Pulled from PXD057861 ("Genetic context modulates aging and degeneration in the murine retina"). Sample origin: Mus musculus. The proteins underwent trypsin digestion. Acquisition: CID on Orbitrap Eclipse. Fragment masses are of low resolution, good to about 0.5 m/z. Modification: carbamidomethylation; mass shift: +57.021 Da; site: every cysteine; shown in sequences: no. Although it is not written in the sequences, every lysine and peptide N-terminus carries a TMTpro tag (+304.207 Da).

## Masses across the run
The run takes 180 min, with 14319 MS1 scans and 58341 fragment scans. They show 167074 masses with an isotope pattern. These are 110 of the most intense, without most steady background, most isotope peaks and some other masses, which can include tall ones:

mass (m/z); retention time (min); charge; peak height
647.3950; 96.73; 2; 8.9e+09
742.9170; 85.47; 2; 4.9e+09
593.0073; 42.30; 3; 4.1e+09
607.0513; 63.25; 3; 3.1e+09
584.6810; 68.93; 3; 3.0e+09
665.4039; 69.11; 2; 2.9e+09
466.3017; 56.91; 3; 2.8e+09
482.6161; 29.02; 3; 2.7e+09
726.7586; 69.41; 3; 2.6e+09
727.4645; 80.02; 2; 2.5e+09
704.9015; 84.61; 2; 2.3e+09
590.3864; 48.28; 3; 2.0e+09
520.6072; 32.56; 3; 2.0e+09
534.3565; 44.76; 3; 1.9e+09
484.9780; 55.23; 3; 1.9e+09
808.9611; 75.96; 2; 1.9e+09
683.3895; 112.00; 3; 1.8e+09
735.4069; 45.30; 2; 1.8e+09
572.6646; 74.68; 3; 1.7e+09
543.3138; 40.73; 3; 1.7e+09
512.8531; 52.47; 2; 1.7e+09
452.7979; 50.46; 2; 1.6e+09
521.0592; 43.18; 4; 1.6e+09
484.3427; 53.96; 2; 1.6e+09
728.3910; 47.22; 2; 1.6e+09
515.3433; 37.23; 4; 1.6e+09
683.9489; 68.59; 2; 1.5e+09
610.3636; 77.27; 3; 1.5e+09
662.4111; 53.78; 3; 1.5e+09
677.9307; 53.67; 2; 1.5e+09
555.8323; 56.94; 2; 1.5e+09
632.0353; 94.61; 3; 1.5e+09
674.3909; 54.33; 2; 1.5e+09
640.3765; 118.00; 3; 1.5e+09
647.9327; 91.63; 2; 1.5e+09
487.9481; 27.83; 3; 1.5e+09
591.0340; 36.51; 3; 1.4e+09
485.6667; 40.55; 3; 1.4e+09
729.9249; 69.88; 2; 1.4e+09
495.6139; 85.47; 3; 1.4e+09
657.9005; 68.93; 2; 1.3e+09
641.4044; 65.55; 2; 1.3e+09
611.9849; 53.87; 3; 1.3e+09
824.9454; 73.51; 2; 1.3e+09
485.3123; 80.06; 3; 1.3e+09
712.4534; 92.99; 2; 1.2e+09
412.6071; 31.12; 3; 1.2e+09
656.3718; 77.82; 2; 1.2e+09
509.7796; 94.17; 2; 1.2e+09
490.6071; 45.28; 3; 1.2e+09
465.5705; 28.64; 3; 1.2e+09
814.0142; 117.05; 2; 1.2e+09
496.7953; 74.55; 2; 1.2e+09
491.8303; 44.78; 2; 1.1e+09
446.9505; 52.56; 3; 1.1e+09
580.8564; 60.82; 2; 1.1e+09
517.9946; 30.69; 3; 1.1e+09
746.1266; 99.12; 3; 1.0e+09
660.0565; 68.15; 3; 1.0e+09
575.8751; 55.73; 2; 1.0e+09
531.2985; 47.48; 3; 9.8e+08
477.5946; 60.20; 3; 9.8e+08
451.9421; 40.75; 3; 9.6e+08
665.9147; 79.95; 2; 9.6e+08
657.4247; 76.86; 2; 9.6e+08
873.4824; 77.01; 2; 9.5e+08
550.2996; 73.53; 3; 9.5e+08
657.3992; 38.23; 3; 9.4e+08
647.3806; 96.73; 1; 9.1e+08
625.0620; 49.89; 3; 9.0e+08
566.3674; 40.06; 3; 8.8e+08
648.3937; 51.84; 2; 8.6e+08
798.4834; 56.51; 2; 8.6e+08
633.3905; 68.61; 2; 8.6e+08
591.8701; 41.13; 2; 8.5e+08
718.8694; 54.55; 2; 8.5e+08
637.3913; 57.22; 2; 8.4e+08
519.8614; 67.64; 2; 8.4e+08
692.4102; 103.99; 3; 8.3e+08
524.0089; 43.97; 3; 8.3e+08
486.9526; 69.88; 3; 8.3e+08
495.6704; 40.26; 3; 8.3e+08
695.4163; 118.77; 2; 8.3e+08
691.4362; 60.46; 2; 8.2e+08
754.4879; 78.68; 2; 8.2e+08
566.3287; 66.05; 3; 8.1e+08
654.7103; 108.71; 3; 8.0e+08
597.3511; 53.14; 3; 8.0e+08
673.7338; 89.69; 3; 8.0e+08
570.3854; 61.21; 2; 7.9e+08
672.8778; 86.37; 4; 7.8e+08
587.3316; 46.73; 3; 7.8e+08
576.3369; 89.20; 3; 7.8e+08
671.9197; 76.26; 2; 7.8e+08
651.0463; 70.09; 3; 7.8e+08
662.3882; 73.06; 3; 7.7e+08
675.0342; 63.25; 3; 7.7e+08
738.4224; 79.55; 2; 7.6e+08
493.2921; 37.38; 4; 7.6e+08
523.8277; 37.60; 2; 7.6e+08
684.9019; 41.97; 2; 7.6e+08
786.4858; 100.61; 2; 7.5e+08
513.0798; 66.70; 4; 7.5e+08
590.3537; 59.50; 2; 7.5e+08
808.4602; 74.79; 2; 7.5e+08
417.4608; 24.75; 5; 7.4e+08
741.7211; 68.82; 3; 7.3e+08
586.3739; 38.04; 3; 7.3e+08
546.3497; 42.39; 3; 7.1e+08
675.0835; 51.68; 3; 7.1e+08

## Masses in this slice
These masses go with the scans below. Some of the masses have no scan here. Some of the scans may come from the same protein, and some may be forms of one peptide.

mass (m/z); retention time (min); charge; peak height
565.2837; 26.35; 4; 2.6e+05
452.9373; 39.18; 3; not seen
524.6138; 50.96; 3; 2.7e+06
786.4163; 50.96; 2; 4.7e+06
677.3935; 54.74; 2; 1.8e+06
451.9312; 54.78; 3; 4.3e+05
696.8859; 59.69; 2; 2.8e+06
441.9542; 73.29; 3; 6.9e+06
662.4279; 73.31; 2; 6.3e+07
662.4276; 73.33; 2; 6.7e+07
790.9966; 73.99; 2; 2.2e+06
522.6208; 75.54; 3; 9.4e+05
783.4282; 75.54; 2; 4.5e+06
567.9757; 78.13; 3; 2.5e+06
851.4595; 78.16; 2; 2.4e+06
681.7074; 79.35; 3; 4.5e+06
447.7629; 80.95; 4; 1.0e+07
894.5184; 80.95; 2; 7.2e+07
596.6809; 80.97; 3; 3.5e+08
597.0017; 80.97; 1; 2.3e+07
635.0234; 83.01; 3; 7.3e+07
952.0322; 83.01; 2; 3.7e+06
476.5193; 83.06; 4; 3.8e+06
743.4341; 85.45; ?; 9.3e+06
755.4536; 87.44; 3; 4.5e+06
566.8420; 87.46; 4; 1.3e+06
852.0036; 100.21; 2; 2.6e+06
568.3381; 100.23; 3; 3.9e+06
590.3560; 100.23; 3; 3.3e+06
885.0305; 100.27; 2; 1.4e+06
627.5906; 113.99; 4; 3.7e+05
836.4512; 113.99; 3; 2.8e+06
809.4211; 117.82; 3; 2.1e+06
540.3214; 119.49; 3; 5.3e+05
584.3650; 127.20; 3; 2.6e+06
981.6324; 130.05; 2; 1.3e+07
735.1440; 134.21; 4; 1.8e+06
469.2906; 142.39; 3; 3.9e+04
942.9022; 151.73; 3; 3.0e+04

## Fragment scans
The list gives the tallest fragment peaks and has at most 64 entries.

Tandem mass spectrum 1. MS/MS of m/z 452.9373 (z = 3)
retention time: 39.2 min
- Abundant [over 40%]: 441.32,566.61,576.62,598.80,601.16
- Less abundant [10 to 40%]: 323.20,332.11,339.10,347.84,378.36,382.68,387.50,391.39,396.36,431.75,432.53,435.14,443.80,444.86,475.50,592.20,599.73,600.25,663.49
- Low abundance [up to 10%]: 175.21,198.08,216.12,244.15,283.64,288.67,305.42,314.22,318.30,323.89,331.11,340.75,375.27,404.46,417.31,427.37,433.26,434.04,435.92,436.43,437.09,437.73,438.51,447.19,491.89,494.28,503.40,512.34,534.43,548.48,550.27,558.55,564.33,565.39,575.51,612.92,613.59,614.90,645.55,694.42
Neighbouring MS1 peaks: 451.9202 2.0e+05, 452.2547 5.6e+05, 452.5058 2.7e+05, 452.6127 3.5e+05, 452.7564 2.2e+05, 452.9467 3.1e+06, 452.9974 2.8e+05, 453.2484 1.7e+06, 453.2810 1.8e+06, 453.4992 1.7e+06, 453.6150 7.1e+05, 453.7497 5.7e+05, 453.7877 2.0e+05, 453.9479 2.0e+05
Ion assignments:
566.61	y2
347.84	y3++
391.39	y4++
404.46	b1
475.50	b2
576.62	b3
663.49	b4
396.36	b5++
558.55	b3-H2O
387.50	b5-H2O++
548.48	a3 or y2-H2O
Proposed peptide: VATSQDK
Match confidence: 95%

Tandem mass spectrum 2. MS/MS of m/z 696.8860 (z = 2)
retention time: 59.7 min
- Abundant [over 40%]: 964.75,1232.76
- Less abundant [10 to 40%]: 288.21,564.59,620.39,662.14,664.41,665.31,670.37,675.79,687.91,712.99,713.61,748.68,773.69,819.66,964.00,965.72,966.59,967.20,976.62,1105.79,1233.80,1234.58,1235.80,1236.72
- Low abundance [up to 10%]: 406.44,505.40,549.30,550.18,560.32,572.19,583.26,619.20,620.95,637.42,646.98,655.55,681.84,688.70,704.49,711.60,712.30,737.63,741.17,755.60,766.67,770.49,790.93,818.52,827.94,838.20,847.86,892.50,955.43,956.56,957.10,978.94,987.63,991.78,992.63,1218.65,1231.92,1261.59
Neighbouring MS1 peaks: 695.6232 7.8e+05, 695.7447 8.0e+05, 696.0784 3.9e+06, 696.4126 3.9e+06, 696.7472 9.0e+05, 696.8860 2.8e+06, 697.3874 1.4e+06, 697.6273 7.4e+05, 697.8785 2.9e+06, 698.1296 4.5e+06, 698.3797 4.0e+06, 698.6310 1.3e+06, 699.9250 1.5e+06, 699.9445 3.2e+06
Ion assignments:
288.21	y2
773.69	y6
987.63	y8
406.44	b1
505.40	b2
620.39	b3
748.68	b4
976.62	b6
1105.79	b7
1218.65	b8
755.60	y6-H2O
819.66	a5
687.91	prec-H2O++
Proposed peptide: TVDQVEELR
Match confidence: 99%

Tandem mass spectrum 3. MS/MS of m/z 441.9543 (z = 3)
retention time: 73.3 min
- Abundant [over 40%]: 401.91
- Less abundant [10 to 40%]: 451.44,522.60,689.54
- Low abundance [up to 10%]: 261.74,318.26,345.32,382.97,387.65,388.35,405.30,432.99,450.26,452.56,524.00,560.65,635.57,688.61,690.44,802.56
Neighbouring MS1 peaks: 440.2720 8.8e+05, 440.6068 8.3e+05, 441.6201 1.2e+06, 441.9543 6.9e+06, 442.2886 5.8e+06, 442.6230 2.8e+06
Ion assignments:
451.44	y1
522.60	y2
261.74	y2++
635.57	y3
318.26	y3++
560.65	b3
689.54	b4
345.32	b4++
802.56	b5
401.91	b5++
452.56	y1 iso1
690.44	b4 iso1
Proposed peptide: ALAEIAK
Match confidence: 95%

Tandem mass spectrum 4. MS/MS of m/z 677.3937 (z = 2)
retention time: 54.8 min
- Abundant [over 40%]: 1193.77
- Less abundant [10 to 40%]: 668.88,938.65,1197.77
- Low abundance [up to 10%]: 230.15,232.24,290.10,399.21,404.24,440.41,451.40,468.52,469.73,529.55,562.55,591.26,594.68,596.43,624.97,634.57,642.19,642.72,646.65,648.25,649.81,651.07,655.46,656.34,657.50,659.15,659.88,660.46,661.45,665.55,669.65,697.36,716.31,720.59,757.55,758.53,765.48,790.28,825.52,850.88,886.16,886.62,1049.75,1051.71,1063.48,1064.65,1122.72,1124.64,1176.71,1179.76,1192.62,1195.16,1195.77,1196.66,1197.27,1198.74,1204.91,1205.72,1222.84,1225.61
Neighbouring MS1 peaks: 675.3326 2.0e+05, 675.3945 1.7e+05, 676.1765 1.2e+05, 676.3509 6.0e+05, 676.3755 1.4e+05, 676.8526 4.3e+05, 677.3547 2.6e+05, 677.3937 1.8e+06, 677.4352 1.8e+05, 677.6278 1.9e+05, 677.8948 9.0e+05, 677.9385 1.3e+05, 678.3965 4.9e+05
Ion assignments:
529.55	y4
758.53	y6
886.62	y7
596.43	b2
825.52	b4
938.65	b5
1051.71	b6
1179.76	b7
440.41	a1
Proposed peptide: YQTQLIQR
Match confidence: 99%

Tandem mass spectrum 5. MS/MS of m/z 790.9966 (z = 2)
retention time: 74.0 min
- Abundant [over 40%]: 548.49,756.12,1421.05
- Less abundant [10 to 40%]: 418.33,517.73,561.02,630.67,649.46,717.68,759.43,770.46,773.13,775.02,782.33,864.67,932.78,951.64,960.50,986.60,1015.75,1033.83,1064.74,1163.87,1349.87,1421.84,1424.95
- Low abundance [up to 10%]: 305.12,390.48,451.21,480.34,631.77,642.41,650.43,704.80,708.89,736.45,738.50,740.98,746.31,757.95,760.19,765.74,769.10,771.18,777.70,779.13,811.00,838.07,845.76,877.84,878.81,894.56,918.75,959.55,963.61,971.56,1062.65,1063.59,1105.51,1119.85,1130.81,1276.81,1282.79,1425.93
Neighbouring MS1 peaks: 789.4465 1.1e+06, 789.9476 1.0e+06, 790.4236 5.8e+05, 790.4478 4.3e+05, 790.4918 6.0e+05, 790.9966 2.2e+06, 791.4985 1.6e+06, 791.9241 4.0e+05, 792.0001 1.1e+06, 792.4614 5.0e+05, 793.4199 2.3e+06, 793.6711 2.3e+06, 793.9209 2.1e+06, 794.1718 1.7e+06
Ion assignments:
451.21	y1
548.49	y2
649.46	y3
736.45	y4
864.67	y6
951.64	y7
1064.74	y8
1163.87	y9
418.33	b1
517.73	b2
630.67	b3
717.68	b4
845.76	b6
932.78	b7
1033.83	b8
1130.81	b9
770.46	b5-H2O
1015.75	b8-H2O
390.48	a1
782.33	prec-H2O++
631.77	b3 iso1
650.43	y3 iso1
Proposed peptide: IVLSAGSTPK
Match confidence: 99%

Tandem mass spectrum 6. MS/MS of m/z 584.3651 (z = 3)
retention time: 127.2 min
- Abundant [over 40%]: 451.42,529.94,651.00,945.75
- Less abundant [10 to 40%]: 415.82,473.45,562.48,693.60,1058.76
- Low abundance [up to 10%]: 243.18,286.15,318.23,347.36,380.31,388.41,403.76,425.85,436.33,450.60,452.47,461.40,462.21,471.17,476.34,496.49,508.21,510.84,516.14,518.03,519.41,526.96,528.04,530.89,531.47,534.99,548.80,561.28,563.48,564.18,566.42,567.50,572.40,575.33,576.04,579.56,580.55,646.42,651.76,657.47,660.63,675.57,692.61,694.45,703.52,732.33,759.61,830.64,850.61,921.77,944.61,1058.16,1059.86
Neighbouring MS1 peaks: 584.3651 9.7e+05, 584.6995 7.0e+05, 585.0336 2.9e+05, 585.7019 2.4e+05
Ion assignments:
451.42	y1
580.55	y2
693.60	y3
347.36	y3++
921.77	y5
461.40	y5++
531.47	b2
660.63	b3
759.61	b4
380.31	b4++
830.64	b5
415.82	b5++
945.75	b6
473.45	b6++
1058.76	b7
529.94	b7++
651.00	b9++
562.48	y2-H2O
675.57	y3-H2O
563.48	y2-H2O iso1
694.45	y3 iso1
1059.86	b7 iso1
Proposed peptide: LLEVADILEK
Match confidence: 99%

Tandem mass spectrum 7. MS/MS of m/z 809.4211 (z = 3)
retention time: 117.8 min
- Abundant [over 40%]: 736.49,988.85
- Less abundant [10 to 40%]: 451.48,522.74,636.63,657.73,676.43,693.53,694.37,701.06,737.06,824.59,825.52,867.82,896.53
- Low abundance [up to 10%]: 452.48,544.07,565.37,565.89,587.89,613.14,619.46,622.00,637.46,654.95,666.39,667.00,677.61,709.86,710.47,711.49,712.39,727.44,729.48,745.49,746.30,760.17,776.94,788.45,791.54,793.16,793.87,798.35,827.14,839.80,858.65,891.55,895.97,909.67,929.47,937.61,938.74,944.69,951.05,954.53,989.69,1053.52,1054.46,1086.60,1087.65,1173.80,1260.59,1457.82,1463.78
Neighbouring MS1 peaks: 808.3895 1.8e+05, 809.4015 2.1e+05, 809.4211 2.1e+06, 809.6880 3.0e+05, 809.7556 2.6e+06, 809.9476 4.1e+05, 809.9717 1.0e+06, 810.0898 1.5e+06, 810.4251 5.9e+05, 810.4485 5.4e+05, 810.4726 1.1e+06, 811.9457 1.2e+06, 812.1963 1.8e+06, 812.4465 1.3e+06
Ion assignments:
451.48	y1
636.63	y3
693.53	y4
824.59	y5
858.65	b5
1086.60	b7
1173.80	b8
745.49	b12++
867.82	b14++
988.85	b17++
622.00	b9-H2O++
657.73	b10-H2O++
701.06	b11-H2O++
736.49	b12-H2O++
793.16	b13-H2O++
637.46	y3 iso1
694.37	y4 iso1
825.52	y5 iso1
1087.65	b7 iso1
Proposed peptide: FDSFGDLSSASAIMGNAK
Match confidence: 99%

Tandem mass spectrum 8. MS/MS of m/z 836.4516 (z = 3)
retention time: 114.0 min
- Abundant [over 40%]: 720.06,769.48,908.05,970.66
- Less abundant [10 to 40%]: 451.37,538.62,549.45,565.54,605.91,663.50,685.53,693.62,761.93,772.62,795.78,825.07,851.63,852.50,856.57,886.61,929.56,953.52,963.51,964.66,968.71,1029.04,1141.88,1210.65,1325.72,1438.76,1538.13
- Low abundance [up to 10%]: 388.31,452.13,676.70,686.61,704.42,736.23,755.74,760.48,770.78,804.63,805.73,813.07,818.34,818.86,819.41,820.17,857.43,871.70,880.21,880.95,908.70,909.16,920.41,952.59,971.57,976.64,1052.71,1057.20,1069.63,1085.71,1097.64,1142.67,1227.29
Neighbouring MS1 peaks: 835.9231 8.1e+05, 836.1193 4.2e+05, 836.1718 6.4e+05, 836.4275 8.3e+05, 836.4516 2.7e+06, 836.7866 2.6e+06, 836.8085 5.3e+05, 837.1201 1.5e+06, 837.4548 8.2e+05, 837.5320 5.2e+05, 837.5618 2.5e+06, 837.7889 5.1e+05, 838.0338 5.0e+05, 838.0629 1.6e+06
Ion assignments:
451.37	y1
565.54	y2
693.62	y3
856.57	y4
970.66	y5
1069.63	y6
770.78	y10++
704.42	b3
968.71	b5
1097.64	b6
549.45	b6++
1210.65	b7
605.91	b7++
1325.72	b8
663.50	b8++
1438.76	b9
720.06	b9++
1538.13	b10
769.48	b10++
908.05	b12++
1029.04	b14++
952.59	y5-H2O
760.48	b10-H2O++
857.43	y4 iso1
971.57	y5 iso1
Proposed peptide: VWNTYELDLVNYQNK
Match confidence: 99%

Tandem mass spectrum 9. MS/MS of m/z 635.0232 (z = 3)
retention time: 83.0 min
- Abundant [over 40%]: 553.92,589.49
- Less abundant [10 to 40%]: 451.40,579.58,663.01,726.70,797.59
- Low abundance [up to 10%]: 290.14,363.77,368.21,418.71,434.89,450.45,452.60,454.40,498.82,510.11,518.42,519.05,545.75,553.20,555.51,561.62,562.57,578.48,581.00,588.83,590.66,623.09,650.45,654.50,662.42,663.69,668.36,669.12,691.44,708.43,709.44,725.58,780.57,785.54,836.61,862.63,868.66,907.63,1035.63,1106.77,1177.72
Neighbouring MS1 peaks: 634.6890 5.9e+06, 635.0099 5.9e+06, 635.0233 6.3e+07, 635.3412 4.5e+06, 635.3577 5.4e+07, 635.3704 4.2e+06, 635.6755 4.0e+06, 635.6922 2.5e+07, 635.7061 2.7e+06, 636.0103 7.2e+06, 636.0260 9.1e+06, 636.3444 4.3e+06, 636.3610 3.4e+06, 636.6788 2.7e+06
Ion assignments:
451.40	y1
579.58	y2
726.70	y3
363.77	y3++
797.59	y4
434.89	y5++
668.36	b3
836.61	b5
907.63	b6
454.40	b6++
1035.63	b7
518.42	b7++
1106.77	b8
553.92	b8++
1177.72	b9
589.49	b9++
663.01	b10++
709.44	y3-NH3
780.57	y4-NH3
Proposed peptide: DFTPAAQAAFQK
Match confidence: 99%

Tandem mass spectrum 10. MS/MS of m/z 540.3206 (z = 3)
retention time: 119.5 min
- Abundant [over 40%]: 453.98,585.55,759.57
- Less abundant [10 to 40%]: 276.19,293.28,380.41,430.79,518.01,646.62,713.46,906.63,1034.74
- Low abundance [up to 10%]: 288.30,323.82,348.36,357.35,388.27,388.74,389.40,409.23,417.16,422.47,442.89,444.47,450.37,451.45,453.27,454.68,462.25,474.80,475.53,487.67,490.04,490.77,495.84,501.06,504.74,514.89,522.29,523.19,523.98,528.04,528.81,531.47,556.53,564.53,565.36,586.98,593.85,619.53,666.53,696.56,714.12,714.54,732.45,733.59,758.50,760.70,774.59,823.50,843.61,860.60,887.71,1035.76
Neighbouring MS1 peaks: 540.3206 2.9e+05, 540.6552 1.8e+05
Ion assignments:
288.30	y2
585.55	y5
293.28	y5++
713.46	y6
357.35	y6++
860.60	y7
430.79	y7++
646.62	b3
759.57	b4
380.41	b4++
906.63	b5
453.98	b5++
1034.74	b6
518.01	b6++
666.53	b9++
348.36	y6-H2O++
760.70	b4 iso1
1035.76	b6 iso1
Proposed peptide: VLELFQPAELR
Match confidence: 99%

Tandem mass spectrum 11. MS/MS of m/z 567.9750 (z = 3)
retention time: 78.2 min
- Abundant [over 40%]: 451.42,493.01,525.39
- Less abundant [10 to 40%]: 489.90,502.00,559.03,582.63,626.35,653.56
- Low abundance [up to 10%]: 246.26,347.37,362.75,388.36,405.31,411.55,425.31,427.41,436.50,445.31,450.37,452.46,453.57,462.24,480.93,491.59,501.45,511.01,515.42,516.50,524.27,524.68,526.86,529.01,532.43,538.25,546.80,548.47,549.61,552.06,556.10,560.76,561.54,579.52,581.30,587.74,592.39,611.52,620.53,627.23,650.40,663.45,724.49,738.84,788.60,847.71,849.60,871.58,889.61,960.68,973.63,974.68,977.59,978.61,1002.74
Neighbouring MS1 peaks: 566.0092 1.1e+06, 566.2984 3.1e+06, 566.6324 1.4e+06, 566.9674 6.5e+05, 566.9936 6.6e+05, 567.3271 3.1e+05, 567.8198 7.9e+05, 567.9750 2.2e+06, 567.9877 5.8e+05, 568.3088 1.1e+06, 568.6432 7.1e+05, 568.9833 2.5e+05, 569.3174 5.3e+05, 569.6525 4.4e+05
Ion assignments:
451.42	y1
582.63	y2
653.56	y3
724.49	y4
427.41	y5++
556.10	y7++
663.45	b4
849.60	b5
425.31	b5++
978.61	b6
489.90	b6++
525.39	b7++
626.35	b9++
445.31	b2-H2O
516.50	b7-H2O++
452.46	y1 iso1
Proposed peptide: GTEAWEAAMK
Match confidence: 99%

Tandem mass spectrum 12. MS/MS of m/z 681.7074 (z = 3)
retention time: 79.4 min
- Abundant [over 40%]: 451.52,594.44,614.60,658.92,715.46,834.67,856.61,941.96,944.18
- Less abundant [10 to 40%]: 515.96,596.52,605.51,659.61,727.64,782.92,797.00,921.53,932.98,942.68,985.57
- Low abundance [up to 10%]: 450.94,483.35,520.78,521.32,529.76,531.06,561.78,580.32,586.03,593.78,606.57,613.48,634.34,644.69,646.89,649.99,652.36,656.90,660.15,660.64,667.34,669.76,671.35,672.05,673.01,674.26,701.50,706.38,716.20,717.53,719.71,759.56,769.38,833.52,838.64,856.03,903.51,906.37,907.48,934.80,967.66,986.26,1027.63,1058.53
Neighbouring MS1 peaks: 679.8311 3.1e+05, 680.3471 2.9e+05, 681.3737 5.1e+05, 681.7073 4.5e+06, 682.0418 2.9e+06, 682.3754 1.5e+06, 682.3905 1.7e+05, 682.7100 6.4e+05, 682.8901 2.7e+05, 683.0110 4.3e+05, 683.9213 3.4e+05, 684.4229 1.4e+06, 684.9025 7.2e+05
Ion assignments:
451.52	y1
614.60	y2
727.64	y3
856.61	y4
985.57	y5
605.51	y7++
834.67	b5
921.53	b6
529.76	b7++
594.44	b8++
658.92	b9++
715.46	b10++
797.00	b11++
838.64	y4-H2O
967.66	y5-H2O
649.99	b9-H2O++
561.78	y11+++ or y6++
596.52	y2-H2O or y7-H2O++
Proposed peptide: GLMLDSHEELYK
Match confidence: 99%

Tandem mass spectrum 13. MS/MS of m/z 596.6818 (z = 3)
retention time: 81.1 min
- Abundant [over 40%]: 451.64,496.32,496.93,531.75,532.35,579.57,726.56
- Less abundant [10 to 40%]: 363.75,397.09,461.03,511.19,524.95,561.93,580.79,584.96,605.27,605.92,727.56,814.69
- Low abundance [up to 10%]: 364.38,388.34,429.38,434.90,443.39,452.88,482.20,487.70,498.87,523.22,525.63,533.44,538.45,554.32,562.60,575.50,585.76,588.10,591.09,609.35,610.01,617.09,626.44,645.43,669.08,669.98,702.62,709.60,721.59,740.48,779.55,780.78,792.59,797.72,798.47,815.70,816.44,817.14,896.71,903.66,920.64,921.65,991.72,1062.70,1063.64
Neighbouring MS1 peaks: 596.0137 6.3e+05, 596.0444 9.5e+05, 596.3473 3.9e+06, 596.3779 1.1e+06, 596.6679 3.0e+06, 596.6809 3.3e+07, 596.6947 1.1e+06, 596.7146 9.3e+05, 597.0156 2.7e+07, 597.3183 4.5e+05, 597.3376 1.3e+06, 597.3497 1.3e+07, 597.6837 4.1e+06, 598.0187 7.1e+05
Against scan 9, the neutral mass is about 115.02 Da lighter. Shared peaks include scan 9's y1, y2, y3, y3++, y4 and y5++. Moved by the same mass, divided by the ion's charge: that scan's b5 to 721.59 (b4 here), b6 to 792.59 (b5 here), b6++ to 397.09 (b5++ here), b7 to 920.64 (b6 here), b7++ to 461.03 (b6++ here).
Ion assignments:
451.64	y1
579.57	y2
726.56	y3
363.75	y3++
797.72	y4
434.90	y5++
669.08	y10++
721.59	b4
792.59	b5
397.09	b5++
920.64	b6
461.03	b6++
991.72	b7
496.32	b7++
1062.70	b8
531.75	b8++
727.56	y3 iso1
921.65	b6 iso1
1063.64	b8 iso1
Proposed peptide: FTPAAQAAFQK
Match confidence: 99%

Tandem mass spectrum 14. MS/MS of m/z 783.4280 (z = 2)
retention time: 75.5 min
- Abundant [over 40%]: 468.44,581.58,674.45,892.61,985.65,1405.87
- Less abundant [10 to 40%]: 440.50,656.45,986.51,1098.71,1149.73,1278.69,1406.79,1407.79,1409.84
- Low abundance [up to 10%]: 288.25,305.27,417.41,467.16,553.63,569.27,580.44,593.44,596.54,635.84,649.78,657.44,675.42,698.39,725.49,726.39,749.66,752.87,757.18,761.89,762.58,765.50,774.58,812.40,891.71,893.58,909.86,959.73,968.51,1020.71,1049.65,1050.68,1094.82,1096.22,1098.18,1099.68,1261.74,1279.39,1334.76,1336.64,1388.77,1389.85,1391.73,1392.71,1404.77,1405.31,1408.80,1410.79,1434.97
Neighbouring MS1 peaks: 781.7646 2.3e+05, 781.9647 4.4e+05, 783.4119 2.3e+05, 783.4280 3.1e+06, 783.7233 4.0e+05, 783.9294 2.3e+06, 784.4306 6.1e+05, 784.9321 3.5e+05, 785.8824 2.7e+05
Ion assignments:
288.25	y2
417.41	y3
674.45	y5
985.65	y8
1098.71	y9
468.44	b1
581.58	b2
892.61	b5
1020.71	b6
1149.73	b7
1278.69	b8
1391.73	b9
656.45	y5-H2O
968.51	y8-NH3
1261.74	b8-NH3
440.50	a1
553.63	a2
749.66	a4
774.58	prec-H2O++
675.42	y5 iso1
893.58	b5 iso1
986.51	y8 iso1
1099.68	y9 iso1
1392.71	b9 iso1
Proposed peptide: YIPVDQEELR
Match confidence: 99%

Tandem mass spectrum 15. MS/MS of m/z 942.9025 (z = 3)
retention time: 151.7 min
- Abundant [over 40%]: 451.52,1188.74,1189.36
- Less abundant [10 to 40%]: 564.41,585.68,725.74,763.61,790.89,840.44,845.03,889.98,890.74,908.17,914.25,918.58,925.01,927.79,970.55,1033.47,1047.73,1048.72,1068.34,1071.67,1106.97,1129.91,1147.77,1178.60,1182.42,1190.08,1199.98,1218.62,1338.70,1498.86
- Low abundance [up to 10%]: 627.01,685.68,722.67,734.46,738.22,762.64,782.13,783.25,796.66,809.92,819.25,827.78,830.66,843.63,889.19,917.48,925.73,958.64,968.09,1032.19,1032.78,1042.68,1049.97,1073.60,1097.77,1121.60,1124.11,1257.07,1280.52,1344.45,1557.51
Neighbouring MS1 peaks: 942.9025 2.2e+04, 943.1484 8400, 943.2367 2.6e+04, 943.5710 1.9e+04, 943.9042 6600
Ion assignments:
451.52	y1
564.41	y2
763.61	y4
1048.72	y7
1147.77	y8
830.66	b5
958.64	b6
1071.67	b7
734.46	b11++
790.89	b12++
840.44	b13++
889.98	b14++
918.58	b15++
1032.78	b17++
1068.34	b18++
1188.74	b20++
782.13	b12-H2O++
Proposed peptide: NGQLIQLPVAEIVVGDIAQIK
Match confidence: 90%

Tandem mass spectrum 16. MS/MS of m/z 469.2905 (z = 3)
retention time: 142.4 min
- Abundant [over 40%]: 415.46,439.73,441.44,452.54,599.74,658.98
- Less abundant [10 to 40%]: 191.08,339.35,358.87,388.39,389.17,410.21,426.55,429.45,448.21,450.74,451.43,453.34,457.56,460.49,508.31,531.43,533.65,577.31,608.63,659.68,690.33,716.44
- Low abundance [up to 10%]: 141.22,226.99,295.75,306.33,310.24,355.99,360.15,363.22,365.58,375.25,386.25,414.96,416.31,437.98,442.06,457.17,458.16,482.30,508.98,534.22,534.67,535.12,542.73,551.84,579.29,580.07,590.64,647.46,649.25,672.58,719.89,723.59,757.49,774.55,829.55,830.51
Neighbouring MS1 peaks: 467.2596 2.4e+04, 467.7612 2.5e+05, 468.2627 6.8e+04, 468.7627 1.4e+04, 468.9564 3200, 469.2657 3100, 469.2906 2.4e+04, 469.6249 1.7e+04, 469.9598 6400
Ion assignments:
191.08	y2
577.31	y6
690.33	y7
531.43	b2
716.44	b4
358.87	b4++
829.55	b5
415.46	b5++
508.31	b7++
551.84	b8++
608.63	b9++
658.98	b10++
Proposed peptide: LIGQIVSSITA
Match confidence: 80%

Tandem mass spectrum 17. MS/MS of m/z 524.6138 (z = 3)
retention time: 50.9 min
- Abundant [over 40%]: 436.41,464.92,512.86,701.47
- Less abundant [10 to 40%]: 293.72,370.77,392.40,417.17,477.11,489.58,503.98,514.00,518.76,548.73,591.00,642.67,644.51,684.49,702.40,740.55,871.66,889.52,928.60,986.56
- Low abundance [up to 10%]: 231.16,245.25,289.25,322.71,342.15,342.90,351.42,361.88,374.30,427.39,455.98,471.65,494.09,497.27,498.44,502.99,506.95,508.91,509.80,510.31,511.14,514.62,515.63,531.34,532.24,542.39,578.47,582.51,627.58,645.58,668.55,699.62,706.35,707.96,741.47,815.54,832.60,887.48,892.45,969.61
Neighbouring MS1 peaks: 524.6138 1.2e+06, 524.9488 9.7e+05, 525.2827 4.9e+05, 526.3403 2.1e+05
Ion assignments:
289.25	y2
531.34	y4
644.51	y5
701.47	y6
351.42	y6++
832.60	y7
889.52	y8
986.56	y9
494.09	y9++
542.39	y10++
591.00	y11++
392.40	b1
489.58	b2
740.55	b5
871.66	b6
436.41	b6++
928.60	b7
464.92	b7++
578.47	b9++
642.67	b10++
699.62	b11++
684.49	y6-NH3
969.61	y9-NH3
417.17	y7++ or y3
518.76	prec-H2O+++
532.24	y4 iso1
645.58	y5 iso1
702.40	y6 iso1
741.47	b5 iso1
Proposed peptide: SPPPGMGLNQNR
Match confidence: 99%

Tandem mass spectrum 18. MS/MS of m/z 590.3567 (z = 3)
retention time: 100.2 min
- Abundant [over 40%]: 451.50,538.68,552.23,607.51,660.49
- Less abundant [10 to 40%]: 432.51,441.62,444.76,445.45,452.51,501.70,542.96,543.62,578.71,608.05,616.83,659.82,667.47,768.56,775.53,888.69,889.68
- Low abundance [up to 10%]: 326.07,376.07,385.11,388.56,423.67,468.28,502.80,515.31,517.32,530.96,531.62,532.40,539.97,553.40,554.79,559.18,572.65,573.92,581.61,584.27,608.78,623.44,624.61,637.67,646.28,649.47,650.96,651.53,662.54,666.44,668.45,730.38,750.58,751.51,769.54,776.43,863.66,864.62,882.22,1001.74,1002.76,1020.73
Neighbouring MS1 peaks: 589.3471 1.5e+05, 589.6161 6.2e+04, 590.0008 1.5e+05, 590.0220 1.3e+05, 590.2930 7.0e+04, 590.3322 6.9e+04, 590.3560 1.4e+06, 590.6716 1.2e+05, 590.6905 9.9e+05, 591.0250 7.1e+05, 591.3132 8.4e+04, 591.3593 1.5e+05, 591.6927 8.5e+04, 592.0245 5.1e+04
Ion assignments:
451.50	y1
667.47	y3
768.56	y4
441.62	y5++
662.54	b3
775.53	b4
388.56	b4++
888.69	b5
444.76	b5++
1001.74	b6
501.70	b6++
552.23	b7++
616.83	b8++
659.82	b9++
649.47	y3-H2O
750.58	y4-H2O
863.66	y5-H2O
432.51	y5-H2O++
542.96	b7-H2O++
607.51	b8-H2O++
452.51	y1 iso1
668.45	y3 iso1
769.54	y4 iso1
776.43	b4 iso1
889.68	b5 iso1
1002.76	b6 iso1
Proposed peptide: VEELILTESK
Match confidence: 99%

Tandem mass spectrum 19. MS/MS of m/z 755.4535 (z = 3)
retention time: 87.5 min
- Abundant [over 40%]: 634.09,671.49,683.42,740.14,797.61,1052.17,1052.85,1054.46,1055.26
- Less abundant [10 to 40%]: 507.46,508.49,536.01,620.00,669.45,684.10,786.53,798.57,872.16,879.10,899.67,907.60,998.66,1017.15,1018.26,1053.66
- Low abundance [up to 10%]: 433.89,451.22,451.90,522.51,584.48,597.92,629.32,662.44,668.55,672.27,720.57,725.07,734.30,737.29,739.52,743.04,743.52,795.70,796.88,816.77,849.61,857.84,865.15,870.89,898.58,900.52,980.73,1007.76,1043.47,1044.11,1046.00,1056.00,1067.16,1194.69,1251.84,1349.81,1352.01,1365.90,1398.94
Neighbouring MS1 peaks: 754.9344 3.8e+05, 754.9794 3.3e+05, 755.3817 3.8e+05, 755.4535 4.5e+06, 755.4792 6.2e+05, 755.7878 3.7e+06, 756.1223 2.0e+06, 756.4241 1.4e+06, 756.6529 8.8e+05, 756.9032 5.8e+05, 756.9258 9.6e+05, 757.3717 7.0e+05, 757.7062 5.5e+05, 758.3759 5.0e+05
Ion assignments:
508.49	y2
671.49	y3
786.53	y4
899.67	y5
998.66	y6
1194.69	y8
597.92	y8++
1251.84	y9
1398.94	y10
433.89	b2++
507.46	b3++
536.01	b4++
584.48	b5++
634.09	b6++
1365.90	b7
683.42	b7++
740.14	b8++
797.61	b9++
879.10	b10++
907.60	b11++
849.61	b2-NH3
898.58	b11-H2O++
900.52	y5 iso1
Proposed peptide: KEFGPVVIDYGK
Match confidence: 99%

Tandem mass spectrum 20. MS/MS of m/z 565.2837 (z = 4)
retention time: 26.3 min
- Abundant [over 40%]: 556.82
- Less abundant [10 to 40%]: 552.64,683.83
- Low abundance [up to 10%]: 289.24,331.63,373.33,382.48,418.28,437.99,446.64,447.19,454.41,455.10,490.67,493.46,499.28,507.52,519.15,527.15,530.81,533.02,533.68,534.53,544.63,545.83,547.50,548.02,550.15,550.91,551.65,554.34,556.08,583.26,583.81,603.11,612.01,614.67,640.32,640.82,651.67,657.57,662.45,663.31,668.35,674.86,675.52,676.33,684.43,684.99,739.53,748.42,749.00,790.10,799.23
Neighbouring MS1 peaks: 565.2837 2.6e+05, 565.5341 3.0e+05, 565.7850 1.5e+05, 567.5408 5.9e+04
Ion assignments:
454.41	y5++
519.15	y6++
640.32	y8++
683.83	y9++
748.42	y10++
799.23	y11++
662.45	b4
612.01	b9++
663.31	b4 iso1
Proposed peptide: DGGQTESNEEGKENR
Match confidence: 99%

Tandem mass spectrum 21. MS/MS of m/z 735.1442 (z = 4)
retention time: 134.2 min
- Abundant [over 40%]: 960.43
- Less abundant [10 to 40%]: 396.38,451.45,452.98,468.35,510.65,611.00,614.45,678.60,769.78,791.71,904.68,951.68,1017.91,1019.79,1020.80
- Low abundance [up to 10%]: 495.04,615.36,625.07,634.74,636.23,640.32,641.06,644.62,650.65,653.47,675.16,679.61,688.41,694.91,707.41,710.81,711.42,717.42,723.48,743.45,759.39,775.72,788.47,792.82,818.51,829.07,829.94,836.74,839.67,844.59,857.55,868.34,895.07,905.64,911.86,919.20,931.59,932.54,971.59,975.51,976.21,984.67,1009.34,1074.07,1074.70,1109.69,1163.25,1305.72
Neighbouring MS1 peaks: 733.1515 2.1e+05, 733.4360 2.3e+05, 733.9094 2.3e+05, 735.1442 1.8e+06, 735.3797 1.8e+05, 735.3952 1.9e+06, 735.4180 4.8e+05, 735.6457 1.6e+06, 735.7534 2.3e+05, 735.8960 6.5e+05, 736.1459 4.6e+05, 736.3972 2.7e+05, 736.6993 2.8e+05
Ion assignments:
451.45	y1
614.45	y2
743.45	y3
857.55	y4
775.72	y10++
960.43	y14++
1017.91	y15++
468.35	b1
678.60	b3
791.71	b4
396.38	b4++
904.68	b5
452.98	b5++
1019.79	b6
510.65	b6++
919.20	b14++
971.59	y5-NH3
615.36	y2 iso1
679.61	b3 iso1
792.82	b4 iso1
905.64	b5 iso1
1020.80	b6 iso1
Proposed peptide: YPLIIDPSGQATEFIMNEYK
Match confidence: 99%

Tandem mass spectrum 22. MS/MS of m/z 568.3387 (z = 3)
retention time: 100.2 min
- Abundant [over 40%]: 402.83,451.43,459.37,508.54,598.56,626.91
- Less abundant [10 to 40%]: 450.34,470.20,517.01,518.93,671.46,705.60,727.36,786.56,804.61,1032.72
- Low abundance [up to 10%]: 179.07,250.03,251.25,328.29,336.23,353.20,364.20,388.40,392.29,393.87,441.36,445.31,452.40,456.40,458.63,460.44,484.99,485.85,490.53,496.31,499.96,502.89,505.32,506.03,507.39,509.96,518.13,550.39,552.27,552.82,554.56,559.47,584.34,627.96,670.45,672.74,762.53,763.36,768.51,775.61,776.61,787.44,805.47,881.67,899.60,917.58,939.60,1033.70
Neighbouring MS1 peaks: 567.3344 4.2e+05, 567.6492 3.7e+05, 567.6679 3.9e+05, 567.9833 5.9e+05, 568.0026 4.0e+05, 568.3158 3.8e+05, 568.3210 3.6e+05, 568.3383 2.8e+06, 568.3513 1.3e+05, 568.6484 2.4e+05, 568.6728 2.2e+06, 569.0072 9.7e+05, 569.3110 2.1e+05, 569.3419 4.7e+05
Relative to scan 19, this peptide measures about 561.34 Da lighter. The peaks in common include that scan's y2, y3, y4 and y5. Moved by the same mass, divided by the ion's charge: scan 19's b7 to 804.61 (b5 here), b7++ to 402.83 (b5++ here), b8++ to 459.37 (b6++ here), b9++ to 517.01 (b7++ here), b10++ to 598.56 (b8++ here).
Ion assignments:
451.43	y1
508.54	y2
671.46	y3
336.23	y3++
786.56	y4
899.60	y5
499.96	y6++
705.60	b4
804.61	b5
402.83	b5++
917.58	b6
459.37	b6++
1032.72	b7
517.01	b7++
598.56	b8++
490.53	y2-H2O
768.51	y4-H2O
450.34	y5++ or b6-H2O++
787.44	y4 iso1
805.47	b5 iso1
1033.70	b7 iso1
Proposed peptide: FGPVVIDYGK
Match confidence: 99%

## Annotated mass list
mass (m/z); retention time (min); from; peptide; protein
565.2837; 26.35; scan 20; DGGQTESNEEGKENR; Ubap2l
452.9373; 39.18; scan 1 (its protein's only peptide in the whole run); VATSQDK; Atp1a3 (rests on one peptide)
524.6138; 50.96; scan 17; SPPPGMGLNQNR; Sfpq
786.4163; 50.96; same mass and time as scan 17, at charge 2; SPPPGMGLNQNR; Sfpq
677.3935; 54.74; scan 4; YQTQLIQR; Dync1h1
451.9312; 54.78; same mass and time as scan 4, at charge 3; YQTQLIQR; Dync1h1
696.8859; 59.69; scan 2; TVDQVEELR; Dync1h1
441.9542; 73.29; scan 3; ALAEIAK; Sfpq
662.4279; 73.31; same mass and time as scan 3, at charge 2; ALAEIAK; Sfpq
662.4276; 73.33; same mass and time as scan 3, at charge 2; ALAEIAK; Sfpq
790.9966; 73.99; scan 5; IVLSAGSTPK; Dync1h1
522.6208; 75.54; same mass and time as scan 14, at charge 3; YIPVDQEELR; Dync1h1
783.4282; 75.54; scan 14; YIPVDQEELR; Dync1h1
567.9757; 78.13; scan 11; GTEAWEAAMK; Dync1h1
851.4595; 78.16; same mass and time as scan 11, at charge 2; GTEAWEAAMK; Dync1h1
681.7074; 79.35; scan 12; GLMLDSHEELYK; Dync1h1
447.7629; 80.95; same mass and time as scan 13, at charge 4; FTPAAQAAFQK; Hbb-b1 (or a close relative)
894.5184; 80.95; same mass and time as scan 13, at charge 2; FTPAAQAAFQK; Hbb-b1 (or a close relative)
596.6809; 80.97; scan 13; FTPAAQAAFQK; Hbb-b1 (or a close relative)
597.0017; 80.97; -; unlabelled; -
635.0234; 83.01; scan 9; DFTPAAQAAFQK; Hbb-b1 (or a close relative)
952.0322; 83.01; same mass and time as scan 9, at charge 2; DFTPAAQAAFQK; Hbb-b1 (or a close relative)
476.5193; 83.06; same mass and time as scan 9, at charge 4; DFTPAAQAAFQK; Hbb-b1 (or a close relative)
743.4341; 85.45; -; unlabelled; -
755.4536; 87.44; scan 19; KEFGPVVIDYGK; Dync1h1
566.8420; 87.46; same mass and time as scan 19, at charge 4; KEFGPVVIDYGK; Dync1h1
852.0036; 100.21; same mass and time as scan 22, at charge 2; FGPVVIDYGK; Dync1h1
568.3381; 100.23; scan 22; FGPVVIDYGK; Dync1h1
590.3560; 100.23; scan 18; VEELILTESK; Api5
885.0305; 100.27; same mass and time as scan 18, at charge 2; VEELILTESK; Api5
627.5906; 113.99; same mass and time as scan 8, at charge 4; VWNTYELDLVNYQNK; Dync1h1
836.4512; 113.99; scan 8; VWNTYELDLVNYQNK; Dync1h1
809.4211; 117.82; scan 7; FDSFGDLSSASAIMGNAK; Hbb-b1 (or a close relative)
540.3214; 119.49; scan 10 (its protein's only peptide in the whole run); VLELFQPAELR; Herc3 (rests on one peptide)
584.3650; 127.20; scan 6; LLEVADILEK; Grpel1
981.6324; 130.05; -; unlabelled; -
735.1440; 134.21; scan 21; YPLIIDPSGQATEFIMNEYK; Dync1h1
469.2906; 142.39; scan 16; LIGQIVSSITA (uncertain); Tuba1a (or a close relative), if the peptide is right
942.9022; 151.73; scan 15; NGQLIQLPVAEIVVGDIAQIK; Atp2b4

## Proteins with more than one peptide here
- Scans 2, 4, 5, 8, 11, 12, 14, 19, 21 and 22: 10 peptides of Cytoplasmic dynein 1 heavy chain 1 (Dync1h1, Q9JHU4). These scans cover residues 540-549, 602-609, 1098-1109, 1467-1481, 2879-2888, 3039-3050, 3209-3217, 3584-3603 and 3912-3921 of its 4644 residues.
- Scans 3 and 17: 2 peptides of Splicing factor, proline- and glutamine-rich (Sfpq, Q8VIJ6). These scans cover residues 33-44 and 335-341 of its 699 residues.
- Scans 7, 9 and 13: 3 peptides of Hemoglobin subunit beta-1 (Hbb-b1, P02088). These scans cover residues 43-60 and 122-133 of its 147 residues. 2 of the peptides could also come from a close relative.